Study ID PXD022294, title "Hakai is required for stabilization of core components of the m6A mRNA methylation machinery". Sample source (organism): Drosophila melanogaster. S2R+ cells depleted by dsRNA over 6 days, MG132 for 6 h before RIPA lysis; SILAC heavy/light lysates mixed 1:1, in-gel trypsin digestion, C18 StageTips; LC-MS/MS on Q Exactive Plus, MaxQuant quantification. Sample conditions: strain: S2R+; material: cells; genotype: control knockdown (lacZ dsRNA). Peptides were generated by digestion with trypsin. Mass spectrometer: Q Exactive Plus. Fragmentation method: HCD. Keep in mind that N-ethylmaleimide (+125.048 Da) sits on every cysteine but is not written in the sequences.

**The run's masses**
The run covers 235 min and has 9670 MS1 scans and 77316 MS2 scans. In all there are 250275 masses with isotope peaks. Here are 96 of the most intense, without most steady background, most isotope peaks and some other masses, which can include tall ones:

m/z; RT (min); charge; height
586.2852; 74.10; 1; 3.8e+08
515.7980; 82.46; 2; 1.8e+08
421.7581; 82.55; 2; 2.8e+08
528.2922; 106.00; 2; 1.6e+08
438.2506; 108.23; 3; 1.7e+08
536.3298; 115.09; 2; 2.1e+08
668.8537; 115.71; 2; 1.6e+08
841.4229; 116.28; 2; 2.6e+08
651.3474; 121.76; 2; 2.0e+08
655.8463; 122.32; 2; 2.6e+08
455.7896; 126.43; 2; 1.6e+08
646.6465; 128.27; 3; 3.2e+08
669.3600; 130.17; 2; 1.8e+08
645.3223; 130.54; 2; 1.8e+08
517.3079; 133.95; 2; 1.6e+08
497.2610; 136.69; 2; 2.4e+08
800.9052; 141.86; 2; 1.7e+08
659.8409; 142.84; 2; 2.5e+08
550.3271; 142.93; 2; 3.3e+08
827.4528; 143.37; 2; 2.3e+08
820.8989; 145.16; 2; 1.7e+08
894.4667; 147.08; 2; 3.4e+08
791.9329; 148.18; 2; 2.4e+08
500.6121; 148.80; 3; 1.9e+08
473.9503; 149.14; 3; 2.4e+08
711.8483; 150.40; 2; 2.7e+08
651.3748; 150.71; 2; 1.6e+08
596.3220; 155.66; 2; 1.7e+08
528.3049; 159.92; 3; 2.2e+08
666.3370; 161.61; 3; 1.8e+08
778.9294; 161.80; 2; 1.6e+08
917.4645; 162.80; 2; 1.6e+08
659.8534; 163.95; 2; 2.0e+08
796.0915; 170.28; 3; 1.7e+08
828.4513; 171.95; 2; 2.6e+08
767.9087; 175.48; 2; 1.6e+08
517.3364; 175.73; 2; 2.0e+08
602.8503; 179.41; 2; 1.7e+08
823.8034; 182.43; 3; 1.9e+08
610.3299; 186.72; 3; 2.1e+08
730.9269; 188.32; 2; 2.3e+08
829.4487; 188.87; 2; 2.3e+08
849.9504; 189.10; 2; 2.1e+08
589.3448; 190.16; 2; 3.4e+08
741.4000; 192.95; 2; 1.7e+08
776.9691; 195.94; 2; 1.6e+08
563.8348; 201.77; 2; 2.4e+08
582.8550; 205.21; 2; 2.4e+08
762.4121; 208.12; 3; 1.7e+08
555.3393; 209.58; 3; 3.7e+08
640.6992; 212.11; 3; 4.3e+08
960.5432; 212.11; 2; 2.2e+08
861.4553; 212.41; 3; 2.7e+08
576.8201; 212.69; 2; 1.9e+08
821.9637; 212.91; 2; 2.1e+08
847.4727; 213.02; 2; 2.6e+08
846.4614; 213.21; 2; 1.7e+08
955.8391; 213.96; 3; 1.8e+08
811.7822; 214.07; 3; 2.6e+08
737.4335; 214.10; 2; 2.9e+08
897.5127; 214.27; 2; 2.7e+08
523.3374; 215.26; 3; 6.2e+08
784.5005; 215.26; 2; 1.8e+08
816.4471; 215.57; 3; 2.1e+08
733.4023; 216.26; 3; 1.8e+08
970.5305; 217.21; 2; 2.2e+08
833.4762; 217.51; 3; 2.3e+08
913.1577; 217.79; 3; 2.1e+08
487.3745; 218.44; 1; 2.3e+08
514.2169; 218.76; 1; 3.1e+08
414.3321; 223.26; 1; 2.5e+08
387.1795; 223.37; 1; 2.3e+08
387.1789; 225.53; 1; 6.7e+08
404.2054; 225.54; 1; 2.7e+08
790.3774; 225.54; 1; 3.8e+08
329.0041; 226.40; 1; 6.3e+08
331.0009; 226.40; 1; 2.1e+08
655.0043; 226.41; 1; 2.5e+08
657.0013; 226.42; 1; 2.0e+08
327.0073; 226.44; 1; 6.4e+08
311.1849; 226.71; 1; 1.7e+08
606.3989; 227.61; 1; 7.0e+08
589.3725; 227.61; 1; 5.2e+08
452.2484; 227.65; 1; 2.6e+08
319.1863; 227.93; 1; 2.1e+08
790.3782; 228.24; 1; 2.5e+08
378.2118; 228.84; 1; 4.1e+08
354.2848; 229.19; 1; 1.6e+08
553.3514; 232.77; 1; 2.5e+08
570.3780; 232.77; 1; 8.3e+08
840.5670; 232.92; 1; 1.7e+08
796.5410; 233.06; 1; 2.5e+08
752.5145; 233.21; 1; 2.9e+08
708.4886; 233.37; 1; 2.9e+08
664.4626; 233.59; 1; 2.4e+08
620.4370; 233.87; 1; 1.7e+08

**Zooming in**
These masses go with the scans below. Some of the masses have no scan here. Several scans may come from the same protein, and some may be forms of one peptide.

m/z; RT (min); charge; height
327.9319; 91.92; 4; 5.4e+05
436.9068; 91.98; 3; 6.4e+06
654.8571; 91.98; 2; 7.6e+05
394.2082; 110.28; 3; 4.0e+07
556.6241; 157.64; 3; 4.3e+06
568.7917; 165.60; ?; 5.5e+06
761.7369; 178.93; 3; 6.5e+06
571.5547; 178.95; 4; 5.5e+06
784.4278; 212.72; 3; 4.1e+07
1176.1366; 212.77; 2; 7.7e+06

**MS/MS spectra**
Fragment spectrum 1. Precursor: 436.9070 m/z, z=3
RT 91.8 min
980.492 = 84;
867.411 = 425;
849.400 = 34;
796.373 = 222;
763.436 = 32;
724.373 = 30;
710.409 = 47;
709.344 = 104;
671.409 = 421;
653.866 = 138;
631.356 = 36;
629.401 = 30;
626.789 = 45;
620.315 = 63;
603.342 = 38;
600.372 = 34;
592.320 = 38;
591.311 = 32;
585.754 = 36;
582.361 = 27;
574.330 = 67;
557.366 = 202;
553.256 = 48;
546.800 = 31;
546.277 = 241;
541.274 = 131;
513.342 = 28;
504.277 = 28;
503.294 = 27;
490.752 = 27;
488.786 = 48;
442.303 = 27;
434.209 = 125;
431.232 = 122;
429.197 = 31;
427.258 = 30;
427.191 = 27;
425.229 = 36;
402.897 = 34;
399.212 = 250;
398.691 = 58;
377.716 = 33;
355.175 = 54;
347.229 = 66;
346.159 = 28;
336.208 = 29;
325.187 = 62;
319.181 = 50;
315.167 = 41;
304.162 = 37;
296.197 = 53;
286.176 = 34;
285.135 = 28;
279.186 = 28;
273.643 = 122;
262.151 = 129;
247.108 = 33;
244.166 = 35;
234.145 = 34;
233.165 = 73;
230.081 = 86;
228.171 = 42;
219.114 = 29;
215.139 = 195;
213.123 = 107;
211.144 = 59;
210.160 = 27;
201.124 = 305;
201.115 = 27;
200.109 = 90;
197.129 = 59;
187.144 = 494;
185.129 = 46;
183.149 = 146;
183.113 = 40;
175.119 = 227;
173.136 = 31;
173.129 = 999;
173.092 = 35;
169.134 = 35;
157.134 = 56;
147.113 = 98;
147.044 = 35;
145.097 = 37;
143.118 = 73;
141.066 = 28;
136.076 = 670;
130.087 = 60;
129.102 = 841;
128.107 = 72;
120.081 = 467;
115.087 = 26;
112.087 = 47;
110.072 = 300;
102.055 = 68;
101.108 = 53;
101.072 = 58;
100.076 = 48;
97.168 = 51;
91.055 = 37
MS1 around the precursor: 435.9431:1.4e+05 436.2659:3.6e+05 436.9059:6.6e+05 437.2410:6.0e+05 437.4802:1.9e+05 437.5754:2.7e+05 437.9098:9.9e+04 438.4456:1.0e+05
Putative peptide: KVTIASYFHSR (prob. 99%)
Source protein: Protein argonaute-2 (AGO2, Q9VUQ5)
Marked peaks:
mz,ion
101.108,a1
110.072,H immonium
112.087,R-NH3 immonium
120.081,F immonium
136.076,Y immonium
175.119,y1
200.109,y3++
210.160,b2-H2O
211.144,b2-NH3
228.171,b2
262.151,y2
273.643,y4++
286.176,internal TIA
355.175,y5++
398.691,y6++
399.212,y3
431.232,p-NH3+++
434.209,y7++
442.303,b4
490.752,y8++
513.342,b5
541.274,y9++
546.277,y4
582.361,b6-H2O
600.372,b6
709.344,y5
763.436,b7
796.373,y6
849.400,y7-H2O
867.411,y7
980.492,y8

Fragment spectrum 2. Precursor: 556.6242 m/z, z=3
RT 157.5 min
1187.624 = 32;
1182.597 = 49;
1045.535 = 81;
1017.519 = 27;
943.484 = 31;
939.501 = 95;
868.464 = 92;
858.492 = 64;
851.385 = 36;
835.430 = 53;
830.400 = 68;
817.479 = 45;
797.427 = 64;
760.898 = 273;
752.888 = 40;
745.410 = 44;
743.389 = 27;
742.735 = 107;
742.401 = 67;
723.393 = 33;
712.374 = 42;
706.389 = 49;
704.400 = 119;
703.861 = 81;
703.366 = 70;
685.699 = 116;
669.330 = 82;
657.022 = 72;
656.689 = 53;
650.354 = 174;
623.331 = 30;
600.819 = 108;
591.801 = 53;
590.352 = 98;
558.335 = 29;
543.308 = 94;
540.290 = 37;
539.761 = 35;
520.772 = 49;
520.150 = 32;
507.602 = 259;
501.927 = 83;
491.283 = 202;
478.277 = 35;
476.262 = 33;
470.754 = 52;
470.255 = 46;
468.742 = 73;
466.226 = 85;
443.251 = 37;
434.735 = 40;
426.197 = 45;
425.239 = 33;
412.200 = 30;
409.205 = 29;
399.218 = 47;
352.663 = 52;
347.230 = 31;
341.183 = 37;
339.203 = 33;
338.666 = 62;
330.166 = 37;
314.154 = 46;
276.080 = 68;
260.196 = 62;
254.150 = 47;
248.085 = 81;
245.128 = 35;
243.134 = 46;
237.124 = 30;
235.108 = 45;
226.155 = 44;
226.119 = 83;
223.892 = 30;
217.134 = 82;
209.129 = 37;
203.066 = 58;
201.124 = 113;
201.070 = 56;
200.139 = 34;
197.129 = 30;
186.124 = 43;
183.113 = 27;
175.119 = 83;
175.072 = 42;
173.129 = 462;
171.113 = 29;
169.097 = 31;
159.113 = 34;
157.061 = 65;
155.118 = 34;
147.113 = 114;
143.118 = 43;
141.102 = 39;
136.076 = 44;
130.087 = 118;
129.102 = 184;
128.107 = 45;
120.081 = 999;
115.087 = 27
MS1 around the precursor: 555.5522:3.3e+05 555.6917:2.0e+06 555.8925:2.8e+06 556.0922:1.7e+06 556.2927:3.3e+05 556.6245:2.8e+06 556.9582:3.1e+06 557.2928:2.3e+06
Putative peptide: FPQLHCLNVGSSIK (prob. 99%)
Source protein: Protein argonaute-2 (AGO2, Q9VUQ5)
Marked peaks:
mz,ion
120.081,F immonium
129.102,y1-H2O
130.087,y1-NH3
147.113,y1
217.134,a2
245.128,b2
260.196,y2
339.203,internal PQL
347.230,y3
426.197,b6++
476.262,internal PQLH
491.283,y5
507.602,y13+++
539.761,b8++
590.352,y6
591.801,y10++
623.331,b5
703.366,y12-H2O++
703.861,y12-NH3++
704.400,y7
712.374,y12++
760.898,y13++
817.479,y8
851.385,b6
1045.535,y9
1182.597,y10
Apparently also in the isolation window: TVSDFGISPDRVIFSNVAAKEEHVR (5+, m/z 555.49): y1 175.119, b2 201.124, y4 540.290, y5 669.330, y6 797.427, y7 868.464, y8 939.501

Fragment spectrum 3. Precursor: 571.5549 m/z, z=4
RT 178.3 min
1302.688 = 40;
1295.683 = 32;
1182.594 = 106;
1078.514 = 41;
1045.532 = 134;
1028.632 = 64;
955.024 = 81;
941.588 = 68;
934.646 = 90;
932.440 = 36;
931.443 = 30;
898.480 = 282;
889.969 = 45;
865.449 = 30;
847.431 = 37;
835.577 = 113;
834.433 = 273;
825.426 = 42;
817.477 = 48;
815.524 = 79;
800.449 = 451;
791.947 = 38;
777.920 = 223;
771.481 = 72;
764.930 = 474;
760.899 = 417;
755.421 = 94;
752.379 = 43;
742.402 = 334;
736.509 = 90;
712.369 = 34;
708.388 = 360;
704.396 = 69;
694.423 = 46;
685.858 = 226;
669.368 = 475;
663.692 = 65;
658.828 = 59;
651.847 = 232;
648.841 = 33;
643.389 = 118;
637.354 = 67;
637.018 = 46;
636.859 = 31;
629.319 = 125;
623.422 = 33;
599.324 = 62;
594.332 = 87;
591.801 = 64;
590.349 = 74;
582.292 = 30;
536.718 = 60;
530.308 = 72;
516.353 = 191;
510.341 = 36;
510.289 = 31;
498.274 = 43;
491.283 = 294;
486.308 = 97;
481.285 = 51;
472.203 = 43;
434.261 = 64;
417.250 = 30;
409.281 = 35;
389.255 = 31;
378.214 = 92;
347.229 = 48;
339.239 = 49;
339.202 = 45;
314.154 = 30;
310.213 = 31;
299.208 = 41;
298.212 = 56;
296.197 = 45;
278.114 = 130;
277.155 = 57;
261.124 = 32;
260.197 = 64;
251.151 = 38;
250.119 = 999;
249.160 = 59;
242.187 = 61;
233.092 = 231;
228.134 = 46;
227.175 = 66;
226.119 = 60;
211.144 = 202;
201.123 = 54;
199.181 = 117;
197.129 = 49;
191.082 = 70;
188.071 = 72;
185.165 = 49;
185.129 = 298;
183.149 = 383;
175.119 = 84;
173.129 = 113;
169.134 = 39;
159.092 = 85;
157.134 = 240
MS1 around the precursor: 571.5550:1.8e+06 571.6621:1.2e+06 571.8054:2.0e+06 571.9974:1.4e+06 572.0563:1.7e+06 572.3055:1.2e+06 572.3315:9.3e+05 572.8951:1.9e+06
Compared with scan 2, this peptide measures about 615.34 Da heavier. Recurring here: scan 2's y6, y7, y8, y9, y10, y10++, y12++ and y13++. Shifted by that mass, divided by the ion's charge: scan 2's b8++ to 847.431 (b13++ here).
Putative peptide: NYPLKFPQLHCLNVGSSIK (prob. 99%)
Source protein: Protein argonaute-2 (AGO2, Q9VUQ5)
Marked peaks:
mz,ion
242.187,y2-H2O
250.119,a2
260.197,y2
278.114,b2
339.202,internal PQL
339.239,internal PLK
347.229,y3
389.255,internal LKF
434.261,y4
486.308,internal PLKF
491.283,y5
590.349,y6
591.801,y10++
599.324,y15+++
637.018,y16+++
637.354,y16+++ 13C
669.368,y17+++
704.396,y7
712.369,y12++
752.379,y13-NH3++
760.899,y13++
800.449,y8-NH3
817.477,y8
825.426,y14-H2O++
834.433,y14++
847.431,b13++
889.969,y15-NH3++
898.480,y15++
955.024,y16++
1045.532,y9
1182.594,y10
1295.683,y11

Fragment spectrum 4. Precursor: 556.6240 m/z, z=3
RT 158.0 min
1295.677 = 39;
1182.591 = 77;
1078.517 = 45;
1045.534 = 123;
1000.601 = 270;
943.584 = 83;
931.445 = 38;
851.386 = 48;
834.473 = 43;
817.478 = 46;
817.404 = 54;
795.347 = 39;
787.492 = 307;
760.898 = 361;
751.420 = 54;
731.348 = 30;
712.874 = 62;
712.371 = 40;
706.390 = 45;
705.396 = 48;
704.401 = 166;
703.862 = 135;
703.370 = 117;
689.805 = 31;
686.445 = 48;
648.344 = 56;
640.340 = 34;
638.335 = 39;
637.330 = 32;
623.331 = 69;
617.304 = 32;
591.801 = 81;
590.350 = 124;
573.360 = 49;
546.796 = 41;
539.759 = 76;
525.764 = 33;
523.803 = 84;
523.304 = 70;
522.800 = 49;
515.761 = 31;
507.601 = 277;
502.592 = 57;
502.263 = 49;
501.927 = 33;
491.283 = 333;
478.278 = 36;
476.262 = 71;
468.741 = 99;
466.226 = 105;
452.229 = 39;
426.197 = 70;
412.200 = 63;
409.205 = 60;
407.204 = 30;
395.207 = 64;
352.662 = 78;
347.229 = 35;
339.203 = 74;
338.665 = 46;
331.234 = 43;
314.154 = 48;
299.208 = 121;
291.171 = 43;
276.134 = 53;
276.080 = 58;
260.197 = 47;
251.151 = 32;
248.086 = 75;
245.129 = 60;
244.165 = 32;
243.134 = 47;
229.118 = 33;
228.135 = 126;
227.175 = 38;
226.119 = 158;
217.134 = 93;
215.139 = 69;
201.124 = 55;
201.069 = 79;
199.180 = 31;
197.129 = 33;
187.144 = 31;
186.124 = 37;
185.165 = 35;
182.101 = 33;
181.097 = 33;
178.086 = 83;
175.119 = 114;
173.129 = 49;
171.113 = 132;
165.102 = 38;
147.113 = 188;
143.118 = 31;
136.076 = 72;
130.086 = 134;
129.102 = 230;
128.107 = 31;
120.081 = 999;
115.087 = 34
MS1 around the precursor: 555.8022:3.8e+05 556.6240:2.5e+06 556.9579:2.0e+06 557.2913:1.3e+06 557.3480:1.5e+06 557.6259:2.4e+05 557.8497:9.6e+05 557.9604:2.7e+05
Same precursor as scan 2 and at about the same time. Shared peaks include that scan's y7, y8, y9, y10, y10++, y12++, y13++ and y13+++.
Putative peptide: FPQLHCLNVGSSIK (prob. 99%)
Source protein: Protein argonaute-2 (AGO2, Q9VUQ5)
Marked peaks:
mz,ion
120.081,F immonium
129.102,y1-H2O
130.086,y1-NH3
147.113,y1
173.129,internal SI-CO
201.124,internal SI
217.134,a2
226.119,internal PQ
245.129,b2
251.151,internal LH
260.197,y2
339.203,internal PQL
347.229,y3
426.197,b6++
476.262,internal PQLH
491.283,y5
507.601,y13+++
539.759,b8++
590.350,y6
591.801,y10++
623.331,b5
648.344,y11++
703.370,y12-H2O++
703.862,y12-NH3++
704.401,y7
712.371,y12++
712.874,y12++ 13C
760.898,y13++
817.404,internal PQLHCL
817.478,y8
851.386,b6
1045.534,y9
1078.517,b8
1182.591,y10
1295.677,y11
Apparently also in the isolation window: IGGVTLEILAK (2+, m/z 557.35): b2 171.113, b3 228.135, y3 331.234, y5 573.360, y6 686.445, y7 787.492, y9 943.584, y10 1000.601

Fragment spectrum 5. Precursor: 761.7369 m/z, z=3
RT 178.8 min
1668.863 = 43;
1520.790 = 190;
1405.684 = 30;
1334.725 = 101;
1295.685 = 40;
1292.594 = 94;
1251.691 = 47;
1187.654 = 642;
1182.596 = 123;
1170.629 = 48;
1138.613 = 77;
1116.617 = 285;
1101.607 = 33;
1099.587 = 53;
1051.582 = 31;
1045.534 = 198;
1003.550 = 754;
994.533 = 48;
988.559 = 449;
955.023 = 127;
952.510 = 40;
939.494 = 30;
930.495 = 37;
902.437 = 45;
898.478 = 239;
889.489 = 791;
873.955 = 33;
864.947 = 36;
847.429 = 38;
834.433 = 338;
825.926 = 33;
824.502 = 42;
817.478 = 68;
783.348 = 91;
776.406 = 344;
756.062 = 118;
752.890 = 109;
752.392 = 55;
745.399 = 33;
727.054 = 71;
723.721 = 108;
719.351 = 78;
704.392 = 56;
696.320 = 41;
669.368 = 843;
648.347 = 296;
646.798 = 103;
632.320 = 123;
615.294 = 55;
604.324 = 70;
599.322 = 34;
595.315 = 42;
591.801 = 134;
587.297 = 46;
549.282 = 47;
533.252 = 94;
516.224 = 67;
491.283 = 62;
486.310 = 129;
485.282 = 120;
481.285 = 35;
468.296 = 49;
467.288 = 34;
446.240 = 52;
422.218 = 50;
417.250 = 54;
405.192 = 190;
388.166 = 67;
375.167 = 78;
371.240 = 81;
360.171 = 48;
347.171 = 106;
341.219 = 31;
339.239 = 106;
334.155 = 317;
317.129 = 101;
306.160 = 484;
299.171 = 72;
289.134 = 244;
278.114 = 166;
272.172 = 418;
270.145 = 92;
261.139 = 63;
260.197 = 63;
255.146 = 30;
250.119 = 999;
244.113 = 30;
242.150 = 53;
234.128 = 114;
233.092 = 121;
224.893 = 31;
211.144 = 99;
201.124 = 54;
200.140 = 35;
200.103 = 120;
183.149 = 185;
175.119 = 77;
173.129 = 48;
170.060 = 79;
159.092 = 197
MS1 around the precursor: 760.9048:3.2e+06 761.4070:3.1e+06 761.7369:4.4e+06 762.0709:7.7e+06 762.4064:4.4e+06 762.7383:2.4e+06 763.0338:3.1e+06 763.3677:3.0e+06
Same neutral mass as scan 3, in a different charge state and at about the same time. Shared peaks include that scan's y9, y10, y10++, y11, y14++, y15++, y16++ and y17+++.
Putative peptide: NYPLKFPQLHCLNVGSSIK (prob. 99%)
Source protein: Protein argonaute-2 (AGO2, Q9VUQ5)
Marked peaks:
mz,ion
250.119,a2
260.197,y2
278.114,b2
339.239,internal PLK
347.171,a3
375.167,b3
486.310,internal PLKF
491.283,y5
591.801,y10++
599.322,b5-NH3
648.347,y11++
669.368,y17+++
704.392,y7
723.721,y18+++
745.399,b6-H2O
752.392,y13-NH3++
756.062,p-NH3+++
817.478,y8
825.926,y14-NH3++
834.433,y14++
847.429,b13++
898.478,y15++
955.023,y16++
1003.550,y17++
1045.534,y9
1101.607,b9
1182.596,y10
1295.685,y11
1520.790,y13

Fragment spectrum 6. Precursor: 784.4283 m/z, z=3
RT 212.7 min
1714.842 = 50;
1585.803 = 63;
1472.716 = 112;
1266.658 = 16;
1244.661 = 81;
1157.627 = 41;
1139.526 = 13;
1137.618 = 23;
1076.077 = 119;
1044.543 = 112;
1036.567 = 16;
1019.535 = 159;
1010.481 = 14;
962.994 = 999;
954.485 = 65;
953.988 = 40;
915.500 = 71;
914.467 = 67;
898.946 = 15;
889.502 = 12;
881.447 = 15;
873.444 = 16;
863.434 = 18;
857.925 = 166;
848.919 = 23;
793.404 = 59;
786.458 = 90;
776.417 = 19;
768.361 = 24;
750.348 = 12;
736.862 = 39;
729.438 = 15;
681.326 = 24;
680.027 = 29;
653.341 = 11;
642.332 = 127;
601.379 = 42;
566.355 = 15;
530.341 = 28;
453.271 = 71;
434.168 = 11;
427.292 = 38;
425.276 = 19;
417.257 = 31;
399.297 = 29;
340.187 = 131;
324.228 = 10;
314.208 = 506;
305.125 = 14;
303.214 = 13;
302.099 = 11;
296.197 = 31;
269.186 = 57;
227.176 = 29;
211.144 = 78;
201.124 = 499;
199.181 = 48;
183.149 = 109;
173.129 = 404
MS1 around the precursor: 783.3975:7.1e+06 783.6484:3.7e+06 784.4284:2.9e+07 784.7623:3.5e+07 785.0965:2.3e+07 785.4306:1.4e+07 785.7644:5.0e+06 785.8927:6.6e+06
Putative peptide: SILLPIELCSIEEGQALNRK (prob. 99%)
Source protein: Protein argonaute-2 (AGO2, Q9VUQ5)
Marked peaks:
mz,ion
173.129,a2
183.149,internal LP-CO
199.181,internal IL-CO
201.124,b2
211.144,internal LP
227.176,internal IL
296.197,b3-H2O
303.214,y2
314.208,b3
324.228,internal LLP
340.187,internal PIE
399.297,a4
417.257,y3
427.292,b4
453.271,internal LPIE
530.341,y4
601.379,y5
680.027,y17+++
681.326,internal PIELC
729.438,y6
736.862,y12++
768.361,internal PIELCS
786.458,y7
793.404,y13++
848.919,y14-H2O++
857.925,y14++
914.467,y15++
915.500,y8
953.988,y16-H2O++
954.485,y16-NH3++
962.994,y16++
1019.535,y17++
1044.543,y9
1076.077,y18++
1157.627,y10
1244.661,y11
1472.716,y12
1585.803,y13
1714.842,y14

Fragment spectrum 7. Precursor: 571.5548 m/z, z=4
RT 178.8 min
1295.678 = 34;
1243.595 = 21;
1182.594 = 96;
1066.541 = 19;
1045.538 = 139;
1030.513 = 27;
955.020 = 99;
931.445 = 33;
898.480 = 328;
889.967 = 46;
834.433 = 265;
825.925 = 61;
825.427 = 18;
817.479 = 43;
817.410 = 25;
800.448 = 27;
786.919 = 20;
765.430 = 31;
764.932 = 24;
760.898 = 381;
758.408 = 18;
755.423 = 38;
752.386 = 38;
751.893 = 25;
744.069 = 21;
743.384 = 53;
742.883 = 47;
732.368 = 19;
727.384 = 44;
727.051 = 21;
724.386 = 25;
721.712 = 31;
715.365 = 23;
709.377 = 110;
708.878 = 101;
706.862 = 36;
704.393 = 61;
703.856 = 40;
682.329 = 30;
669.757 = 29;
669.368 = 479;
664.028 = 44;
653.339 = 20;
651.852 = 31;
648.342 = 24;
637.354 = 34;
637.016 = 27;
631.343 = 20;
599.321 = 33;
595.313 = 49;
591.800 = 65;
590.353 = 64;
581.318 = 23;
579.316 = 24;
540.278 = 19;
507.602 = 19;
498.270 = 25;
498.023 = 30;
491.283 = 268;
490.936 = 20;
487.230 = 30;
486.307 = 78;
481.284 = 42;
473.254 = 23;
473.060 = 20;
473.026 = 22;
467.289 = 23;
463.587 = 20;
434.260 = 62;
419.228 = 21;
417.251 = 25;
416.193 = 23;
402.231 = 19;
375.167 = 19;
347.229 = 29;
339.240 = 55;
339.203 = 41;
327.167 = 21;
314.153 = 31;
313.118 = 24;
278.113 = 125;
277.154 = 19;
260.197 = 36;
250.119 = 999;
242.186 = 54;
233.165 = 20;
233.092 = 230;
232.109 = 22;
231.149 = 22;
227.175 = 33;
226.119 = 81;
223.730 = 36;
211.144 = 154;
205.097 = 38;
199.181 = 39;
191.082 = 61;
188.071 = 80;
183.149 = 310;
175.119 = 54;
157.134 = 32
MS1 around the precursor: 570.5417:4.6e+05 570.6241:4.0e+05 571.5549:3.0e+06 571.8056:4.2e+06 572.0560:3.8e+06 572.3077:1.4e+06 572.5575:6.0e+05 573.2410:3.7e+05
Same precursor as scan 3 and at about the same time. The peaks in common include that scan's y11, y13++, y14++, y15++, y15+++, y16++, y16+++ and y17+++.
Putative peptide: NYPLKFPQLHCLNVGSSIK (prob. 99%)
Source protein: Protein argonaute-2 (AGO2, Q9VUQ5)
Marked peaks:
mz,ion
183.149,internal PL-CO
211.144,internal PL
226.119,internal PQ
242.186,y2-H2O
250.119,a2
260.197,y2
278.113,b2
339.203,internal PQL
339.240,internal PLK
347.229,y3
375.167,b3
434.260,y4
486.307,internal PLKF
491.283,y5
507.602,y13+++
590.353,y6
591.800,y10++
599.321,y15+++
637.016,y16+++
637.354,y16+++ 13C
648.342,y11++
669.368,y17+++
703.856,y12-NH3++
704.393,y7
751.893,y13-H2O++
752.386,y13-NH3++
760.898,y13++
800.448,y8-NH3
817.479,y8
825.427,y14-H2O++
825.925,y14-NH3++
834.433,y14++
889.967,y15-NH3++
898.480,y15++
955.020,y16++
1045.538,y9
1182.594,y10
1295.678,y11

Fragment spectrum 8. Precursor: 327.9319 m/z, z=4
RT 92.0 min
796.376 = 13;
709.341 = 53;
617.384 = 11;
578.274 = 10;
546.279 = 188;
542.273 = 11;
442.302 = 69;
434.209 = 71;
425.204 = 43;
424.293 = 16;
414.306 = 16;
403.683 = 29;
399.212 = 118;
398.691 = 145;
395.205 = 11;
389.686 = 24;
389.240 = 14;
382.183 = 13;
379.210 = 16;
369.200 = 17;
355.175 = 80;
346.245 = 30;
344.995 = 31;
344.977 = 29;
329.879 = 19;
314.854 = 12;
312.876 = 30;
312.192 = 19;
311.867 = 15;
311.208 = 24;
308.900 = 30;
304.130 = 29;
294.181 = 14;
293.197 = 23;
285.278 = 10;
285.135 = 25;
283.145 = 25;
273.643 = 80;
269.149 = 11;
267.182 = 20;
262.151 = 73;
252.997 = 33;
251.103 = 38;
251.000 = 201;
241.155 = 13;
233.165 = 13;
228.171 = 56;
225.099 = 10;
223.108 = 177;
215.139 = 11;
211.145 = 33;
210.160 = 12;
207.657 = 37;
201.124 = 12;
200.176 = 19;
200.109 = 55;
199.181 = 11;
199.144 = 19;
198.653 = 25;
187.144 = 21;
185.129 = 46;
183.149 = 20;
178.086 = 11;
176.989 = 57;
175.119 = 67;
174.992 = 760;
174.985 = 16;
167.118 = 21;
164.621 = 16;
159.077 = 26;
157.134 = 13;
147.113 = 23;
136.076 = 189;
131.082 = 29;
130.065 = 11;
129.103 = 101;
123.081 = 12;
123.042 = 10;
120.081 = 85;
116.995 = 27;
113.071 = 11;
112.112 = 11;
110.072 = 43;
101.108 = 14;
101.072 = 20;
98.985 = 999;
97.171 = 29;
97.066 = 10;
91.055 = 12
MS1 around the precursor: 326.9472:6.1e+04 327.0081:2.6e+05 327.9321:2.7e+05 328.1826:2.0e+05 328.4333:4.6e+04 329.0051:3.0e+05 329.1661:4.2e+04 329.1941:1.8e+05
Same neutral mass as scan 1, in a different charge state and at about the same time. Recurring here: that scan's y3++, y4, y4++, y5, y5++, y6, y6++ and y7++.
Putative peptide: KVTIASYFHSR (prob. 99%)
Source protein: Protein argonaute-2 (AGO2, Q9VUQ5)
Marked peaks:
mz,ion
101.108,a1
110.072,H immonium
120.081,F immonium
136.076,Y immonium
175.119,y1
200.109,y3++
200.176,a2
210.160,b2-H2O
211.145,b2-NH3
228.171,b2
262.151,y2
273.643,y4++
311.208,b3-H2O
312.192,b3-NH3
355.175,y5++
382.183,y3-NH3
389.686,y6-H2O++
398.691,y6++
399.212,y3
414.306,a4
424.293,b4-H2O
425.204,y7-H2O++
434.209,y7++
442.302,b4
546.279,y4
709.341,y5
796.376,y6

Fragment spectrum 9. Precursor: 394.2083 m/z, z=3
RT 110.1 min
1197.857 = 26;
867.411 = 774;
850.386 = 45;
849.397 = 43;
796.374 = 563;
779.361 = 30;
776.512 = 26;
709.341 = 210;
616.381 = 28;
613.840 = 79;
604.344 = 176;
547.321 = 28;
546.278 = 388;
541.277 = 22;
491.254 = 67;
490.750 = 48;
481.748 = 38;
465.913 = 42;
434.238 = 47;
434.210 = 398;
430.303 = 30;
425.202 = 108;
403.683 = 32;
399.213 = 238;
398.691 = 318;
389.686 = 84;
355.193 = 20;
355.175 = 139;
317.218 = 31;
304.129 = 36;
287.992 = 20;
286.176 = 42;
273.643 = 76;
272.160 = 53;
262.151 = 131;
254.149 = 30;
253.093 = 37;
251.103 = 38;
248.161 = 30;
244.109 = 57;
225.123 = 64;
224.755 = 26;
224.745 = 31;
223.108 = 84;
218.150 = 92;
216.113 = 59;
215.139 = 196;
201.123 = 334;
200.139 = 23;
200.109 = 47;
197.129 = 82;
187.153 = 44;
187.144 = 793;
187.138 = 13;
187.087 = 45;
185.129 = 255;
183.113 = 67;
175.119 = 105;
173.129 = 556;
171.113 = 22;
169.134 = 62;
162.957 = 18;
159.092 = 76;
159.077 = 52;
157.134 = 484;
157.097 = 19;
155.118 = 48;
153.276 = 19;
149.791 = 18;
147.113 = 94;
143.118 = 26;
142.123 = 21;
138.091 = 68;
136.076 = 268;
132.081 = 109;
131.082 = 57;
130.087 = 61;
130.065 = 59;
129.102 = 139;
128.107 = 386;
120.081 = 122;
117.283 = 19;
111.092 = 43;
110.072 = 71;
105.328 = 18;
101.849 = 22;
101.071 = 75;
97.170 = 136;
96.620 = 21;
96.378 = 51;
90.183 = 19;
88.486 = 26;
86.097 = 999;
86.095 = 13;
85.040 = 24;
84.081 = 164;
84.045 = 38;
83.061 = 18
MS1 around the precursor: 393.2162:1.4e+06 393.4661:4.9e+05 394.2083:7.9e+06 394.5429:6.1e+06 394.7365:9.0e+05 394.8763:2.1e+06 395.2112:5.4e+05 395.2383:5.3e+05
Relative to scan 8, this peptide measures about 128.10 Da lighter. Recurring here: scan 8's y3++, y4, y4++, y5, y5++, y6, y6++ and y7++.
Putative peptide: VTIASYFHSR (prob. 99%)
Source protein: Protein argonaute-2 (AGO2, Q9VUQ5)
Marked peaks:
mz,ion
86.097,L/I immonium
110.072,H immonium
120.081,F immonium
131.082,internal AS-CO
136.076,Y immonium
157.134,internal IA-CO
159.077,internal AS
173.129,a2
175.119,y1
183.113,b2-H2O
185.129,internal IA
187.144,internal TI-CO
197.129,internal TI-H2O
200.109,y3++
201.123,b2
215.139,internal TI
223.108,internal SY-CO
251.103,internal SY
254.149,internal IAS-H2O
262.151,y2
272.160,internal IAS
273.643,y4++
286.176,internal TIA
355.175,y5++
389.686,y6-H2O++
398.691,y6++
399.213,y3
425.202,y7-H2O++
434.210,y7++
481.748,y8-H2O++
490.750,y8++
541.277,y9++
546.278,y4
709.341,y5
796.374,y6
849.397,y7-H2O
850.386,y7-NH3
867.411,y7

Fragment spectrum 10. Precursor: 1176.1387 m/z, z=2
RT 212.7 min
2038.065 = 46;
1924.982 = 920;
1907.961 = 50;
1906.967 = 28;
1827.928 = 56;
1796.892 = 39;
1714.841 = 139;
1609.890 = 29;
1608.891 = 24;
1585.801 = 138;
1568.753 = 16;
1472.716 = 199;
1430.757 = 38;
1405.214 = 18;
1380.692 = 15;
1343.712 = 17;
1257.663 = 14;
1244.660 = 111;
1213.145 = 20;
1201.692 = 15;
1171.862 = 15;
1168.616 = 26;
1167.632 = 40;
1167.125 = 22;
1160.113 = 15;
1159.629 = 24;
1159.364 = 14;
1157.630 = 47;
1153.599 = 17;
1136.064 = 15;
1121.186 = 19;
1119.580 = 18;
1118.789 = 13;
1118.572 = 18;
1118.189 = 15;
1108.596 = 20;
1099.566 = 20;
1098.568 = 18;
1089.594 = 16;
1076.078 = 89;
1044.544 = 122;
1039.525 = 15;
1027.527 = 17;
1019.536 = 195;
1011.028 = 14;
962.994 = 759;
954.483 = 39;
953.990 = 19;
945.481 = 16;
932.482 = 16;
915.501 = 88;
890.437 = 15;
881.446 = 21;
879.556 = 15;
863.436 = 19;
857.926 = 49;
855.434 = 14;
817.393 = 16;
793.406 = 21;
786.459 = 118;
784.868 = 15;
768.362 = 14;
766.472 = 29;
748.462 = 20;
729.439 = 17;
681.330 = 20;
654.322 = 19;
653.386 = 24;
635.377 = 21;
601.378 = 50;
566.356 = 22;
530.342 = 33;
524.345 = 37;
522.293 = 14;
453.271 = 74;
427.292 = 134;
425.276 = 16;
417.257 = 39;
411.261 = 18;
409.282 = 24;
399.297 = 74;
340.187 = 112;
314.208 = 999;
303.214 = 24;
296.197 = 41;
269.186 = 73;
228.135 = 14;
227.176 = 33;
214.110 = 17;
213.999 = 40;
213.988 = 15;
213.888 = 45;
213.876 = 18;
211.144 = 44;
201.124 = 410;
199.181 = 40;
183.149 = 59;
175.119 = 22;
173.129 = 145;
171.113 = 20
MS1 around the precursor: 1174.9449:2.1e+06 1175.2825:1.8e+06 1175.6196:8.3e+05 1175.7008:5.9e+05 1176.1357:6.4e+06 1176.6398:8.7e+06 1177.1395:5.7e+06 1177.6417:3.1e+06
The same neutral mass as scan 6, in a different charge state and at about the same time. Recurring here: scan 6's y12, y13, y13++, y14, y14++, y16++, y17++ and y18++.
Putative peptide: SILLPIELCSIEEGQALNRK (prob. 99%)
Source protein: Protein argonaute-2 (AGO2, Q9VUQ5)
Marked peaks:
mz,ion
173.129,a2
183.149,internal LP-CO
199.181,internal IL-CO
201.124,b2
211.144,internal LP
227.176,internal IL
228.135,internal LN
296.197,b3-H2O
303.214,y2
314.208,b3
340.187,internal PIE
399.297,a4
409.282,b4-H2O
417.257,y3
427.292,b4
453.271,internal LPIE
524.345,b5
530.342,y4
601.378,y5
681.330,internal PIELC
729.439,y6
748.462,b7-H2O
766.472,b7
768.362,internal PIELCS
786.459,y7
793.406,y13++
857.926,y14++
879.556,b8
915.501,y8
953.990,y16-H2O++
954.483,y16-NH3++
962.994,y16++
1011.028,y17-NH3++
1019.536,y17++
1027.527,y9-NH3
1044.544,y9
1076.078,y18++
1089.594,b9-H2O
1157.630,y10
1167.125,p-H2O++
1167.632,p-NH3++
1244.660,y11
1472.716,y12
1585.801,y13
1714.841,y14
1827.928,y15
1906.967,y16-H2O
1907.961,y16-NH3
1924.982,y16
2038.065,y17

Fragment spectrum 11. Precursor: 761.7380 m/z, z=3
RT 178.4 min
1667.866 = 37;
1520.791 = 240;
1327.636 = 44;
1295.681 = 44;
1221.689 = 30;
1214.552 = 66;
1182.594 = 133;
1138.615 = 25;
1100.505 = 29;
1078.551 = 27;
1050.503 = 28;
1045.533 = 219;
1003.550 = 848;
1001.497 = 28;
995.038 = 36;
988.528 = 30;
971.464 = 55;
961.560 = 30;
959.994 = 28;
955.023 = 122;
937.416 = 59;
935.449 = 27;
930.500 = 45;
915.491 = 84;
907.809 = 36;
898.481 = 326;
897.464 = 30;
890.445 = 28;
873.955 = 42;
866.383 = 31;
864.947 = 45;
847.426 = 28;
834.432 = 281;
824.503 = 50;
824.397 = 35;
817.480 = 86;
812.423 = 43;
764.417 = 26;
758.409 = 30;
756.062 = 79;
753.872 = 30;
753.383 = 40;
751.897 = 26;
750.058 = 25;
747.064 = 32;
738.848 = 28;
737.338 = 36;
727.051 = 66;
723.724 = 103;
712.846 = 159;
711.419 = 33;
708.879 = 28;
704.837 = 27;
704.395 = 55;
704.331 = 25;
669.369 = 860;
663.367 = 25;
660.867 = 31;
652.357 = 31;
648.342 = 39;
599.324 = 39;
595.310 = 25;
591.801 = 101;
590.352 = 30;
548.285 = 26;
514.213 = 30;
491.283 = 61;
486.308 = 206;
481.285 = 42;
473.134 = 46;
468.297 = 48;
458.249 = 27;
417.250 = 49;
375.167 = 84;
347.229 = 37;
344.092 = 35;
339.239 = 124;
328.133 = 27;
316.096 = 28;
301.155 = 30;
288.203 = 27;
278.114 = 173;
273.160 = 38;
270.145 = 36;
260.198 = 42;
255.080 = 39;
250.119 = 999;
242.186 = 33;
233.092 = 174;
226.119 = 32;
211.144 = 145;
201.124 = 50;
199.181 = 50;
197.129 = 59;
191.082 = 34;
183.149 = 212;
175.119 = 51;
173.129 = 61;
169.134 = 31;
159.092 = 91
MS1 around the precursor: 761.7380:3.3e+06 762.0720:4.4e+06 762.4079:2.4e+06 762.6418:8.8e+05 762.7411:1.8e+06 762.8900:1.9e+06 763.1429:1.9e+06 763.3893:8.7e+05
The same neutral mass as scan 3, in a different charge state and at about the same time. Recurring here: that scan's y9, y10, y10++, y11, y14++, y15++, y16++ and y17+++.
Putative peptide: NYPLKFPQLHCLNVGSSIK (prob. 99%)
Source protein: Protein argonaute-2 (AGO2, Q9VUQ5)
Marked peaks:
mz,ion
173.129,internal SI-CO
183.149,internal PL-CO
201.124,internal SI
211.144,internal PL
226.119,internal PQ
242.186,y2-H2O
250.119,a2
260.198,y2
278.114,b2
339.239,internal PLK
347.229,y3
375.167,b3
486.308,internal PLKF
491.283,y5
590.352,y6
591.801,y10++
599.324,b5-NH3
648.342,y11++
669.369,y17+++
704.395,y7
711.419,internal PLKFPQ
723.724,y18+++
751.897,y13-H2O++
756.062,p-NH3+++
817.480,y8
834.432,y14++
847.426,b13++
898.481,y15++
955.023,y16++
959.994,b16-H2O++
988.528,b8
995.038,y17-NH3++
1003.550,y17++
1045.533,y9
1182.594,y10
1295.681,y11
1520.791,y13
1667.866,y14

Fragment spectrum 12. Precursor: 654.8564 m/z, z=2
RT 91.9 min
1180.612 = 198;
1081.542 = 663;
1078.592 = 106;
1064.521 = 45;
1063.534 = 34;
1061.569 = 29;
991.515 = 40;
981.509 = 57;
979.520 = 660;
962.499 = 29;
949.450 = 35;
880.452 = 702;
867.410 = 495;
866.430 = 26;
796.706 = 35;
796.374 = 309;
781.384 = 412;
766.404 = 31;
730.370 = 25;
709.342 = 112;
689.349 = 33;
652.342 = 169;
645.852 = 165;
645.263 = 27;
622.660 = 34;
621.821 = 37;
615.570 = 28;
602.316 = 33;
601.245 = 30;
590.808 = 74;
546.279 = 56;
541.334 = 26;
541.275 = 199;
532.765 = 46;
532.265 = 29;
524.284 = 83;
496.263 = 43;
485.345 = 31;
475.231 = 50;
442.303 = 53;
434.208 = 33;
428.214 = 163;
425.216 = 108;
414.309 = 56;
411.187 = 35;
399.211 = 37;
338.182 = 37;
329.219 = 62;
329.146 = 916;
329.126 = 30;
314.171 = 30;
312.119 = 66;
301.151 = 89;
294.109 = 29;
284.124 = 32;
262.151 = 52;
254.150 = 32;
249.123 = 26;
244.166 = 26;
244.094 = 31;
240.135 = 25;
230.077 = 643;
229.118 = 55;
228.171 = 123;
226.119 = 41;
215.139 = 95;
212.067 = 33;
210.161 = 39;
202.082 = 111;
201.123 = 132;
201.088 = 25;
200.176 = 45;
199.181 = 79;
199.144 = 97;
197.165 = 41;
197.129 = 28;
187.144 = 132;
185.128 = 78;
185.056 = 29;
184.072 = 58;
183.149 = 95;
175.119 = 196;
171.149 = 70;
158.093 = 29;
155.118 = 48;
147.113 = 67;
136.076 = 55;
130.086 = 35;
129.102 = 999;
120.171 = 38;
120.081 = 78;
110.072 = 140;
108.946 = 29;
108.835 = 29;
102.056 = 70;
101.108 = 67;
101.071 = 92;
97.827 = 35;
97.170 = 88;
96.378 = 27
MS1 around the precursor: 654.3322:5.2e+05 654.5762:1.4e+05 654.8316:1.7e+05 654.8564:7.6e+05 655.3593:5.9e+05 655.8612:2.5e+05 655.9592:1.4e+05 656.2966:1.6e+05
The same neutral mass as scan 8, at another charge and at about the same time. Recurring here: scan 8's b4, y1, y2, y3, y4, y5, y6 and y7++.
Putative peptide: KVTIASYFHSR (prob. 99%)
Source protein: Protein argonaute-2 (AGO2, Q9VUQ5)
Marked peaks:
mz,ion
101.108,a1
110.072,H immonium
120.081,F immonium
136.076,Y immonium
158.093,y1-NH3
175.119,y1
200.176,a2
210.161,b2-H2O
228.171,b2
262.151,y2
329.219,b3
399.211,y3
414.309,a4
434.208,y7++
442.303,b4
524.284,b9++
532.265,y9-H2O++
532.765,y9-NH3++
541.275,y9++
546.279,y4
590.808,y10++
645.852,p-H2O++
709.342,y5
796.374,y6
867.410,y7
1063.534,y9-H2O
1064.521,y9-NH3
1081.542,y9
1180.612,y10

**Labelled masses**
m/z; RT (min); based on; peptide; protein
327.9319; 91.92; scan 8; KVTIASYFHSR; AGO2
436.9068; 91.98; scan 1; KVTIASYFHSR; AGO2
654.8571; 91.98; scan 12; KVTIASYFHSR; AGO2
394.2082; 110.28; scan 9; VTIASYFHSR; AGO2
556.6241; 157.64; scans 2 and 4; FPQLHCLNVGSSIK; AGO2
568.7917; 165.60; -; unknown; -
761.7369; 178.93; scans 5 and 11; NYPLKFPQLHCLNVGSSIK; AGO2
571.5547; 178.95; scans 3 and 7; NYPLKFPQLHCLNVGSSIK; AGO2
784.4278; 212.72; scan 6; SILLPIELCSIEEGQALNRK; AGO2
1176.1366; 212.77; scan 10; SILLPIELCSIEEGQALNRK; AGO2

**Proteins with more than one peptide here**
- Scans 1, 2, 3, 4, 5, 6, 7, 8, 9, 10, 11 and 12: 5 peptides of Protein argonaute-2 (AGO2, Q9VUQ5). These scans cover residues 675-724 of its 1214 residues.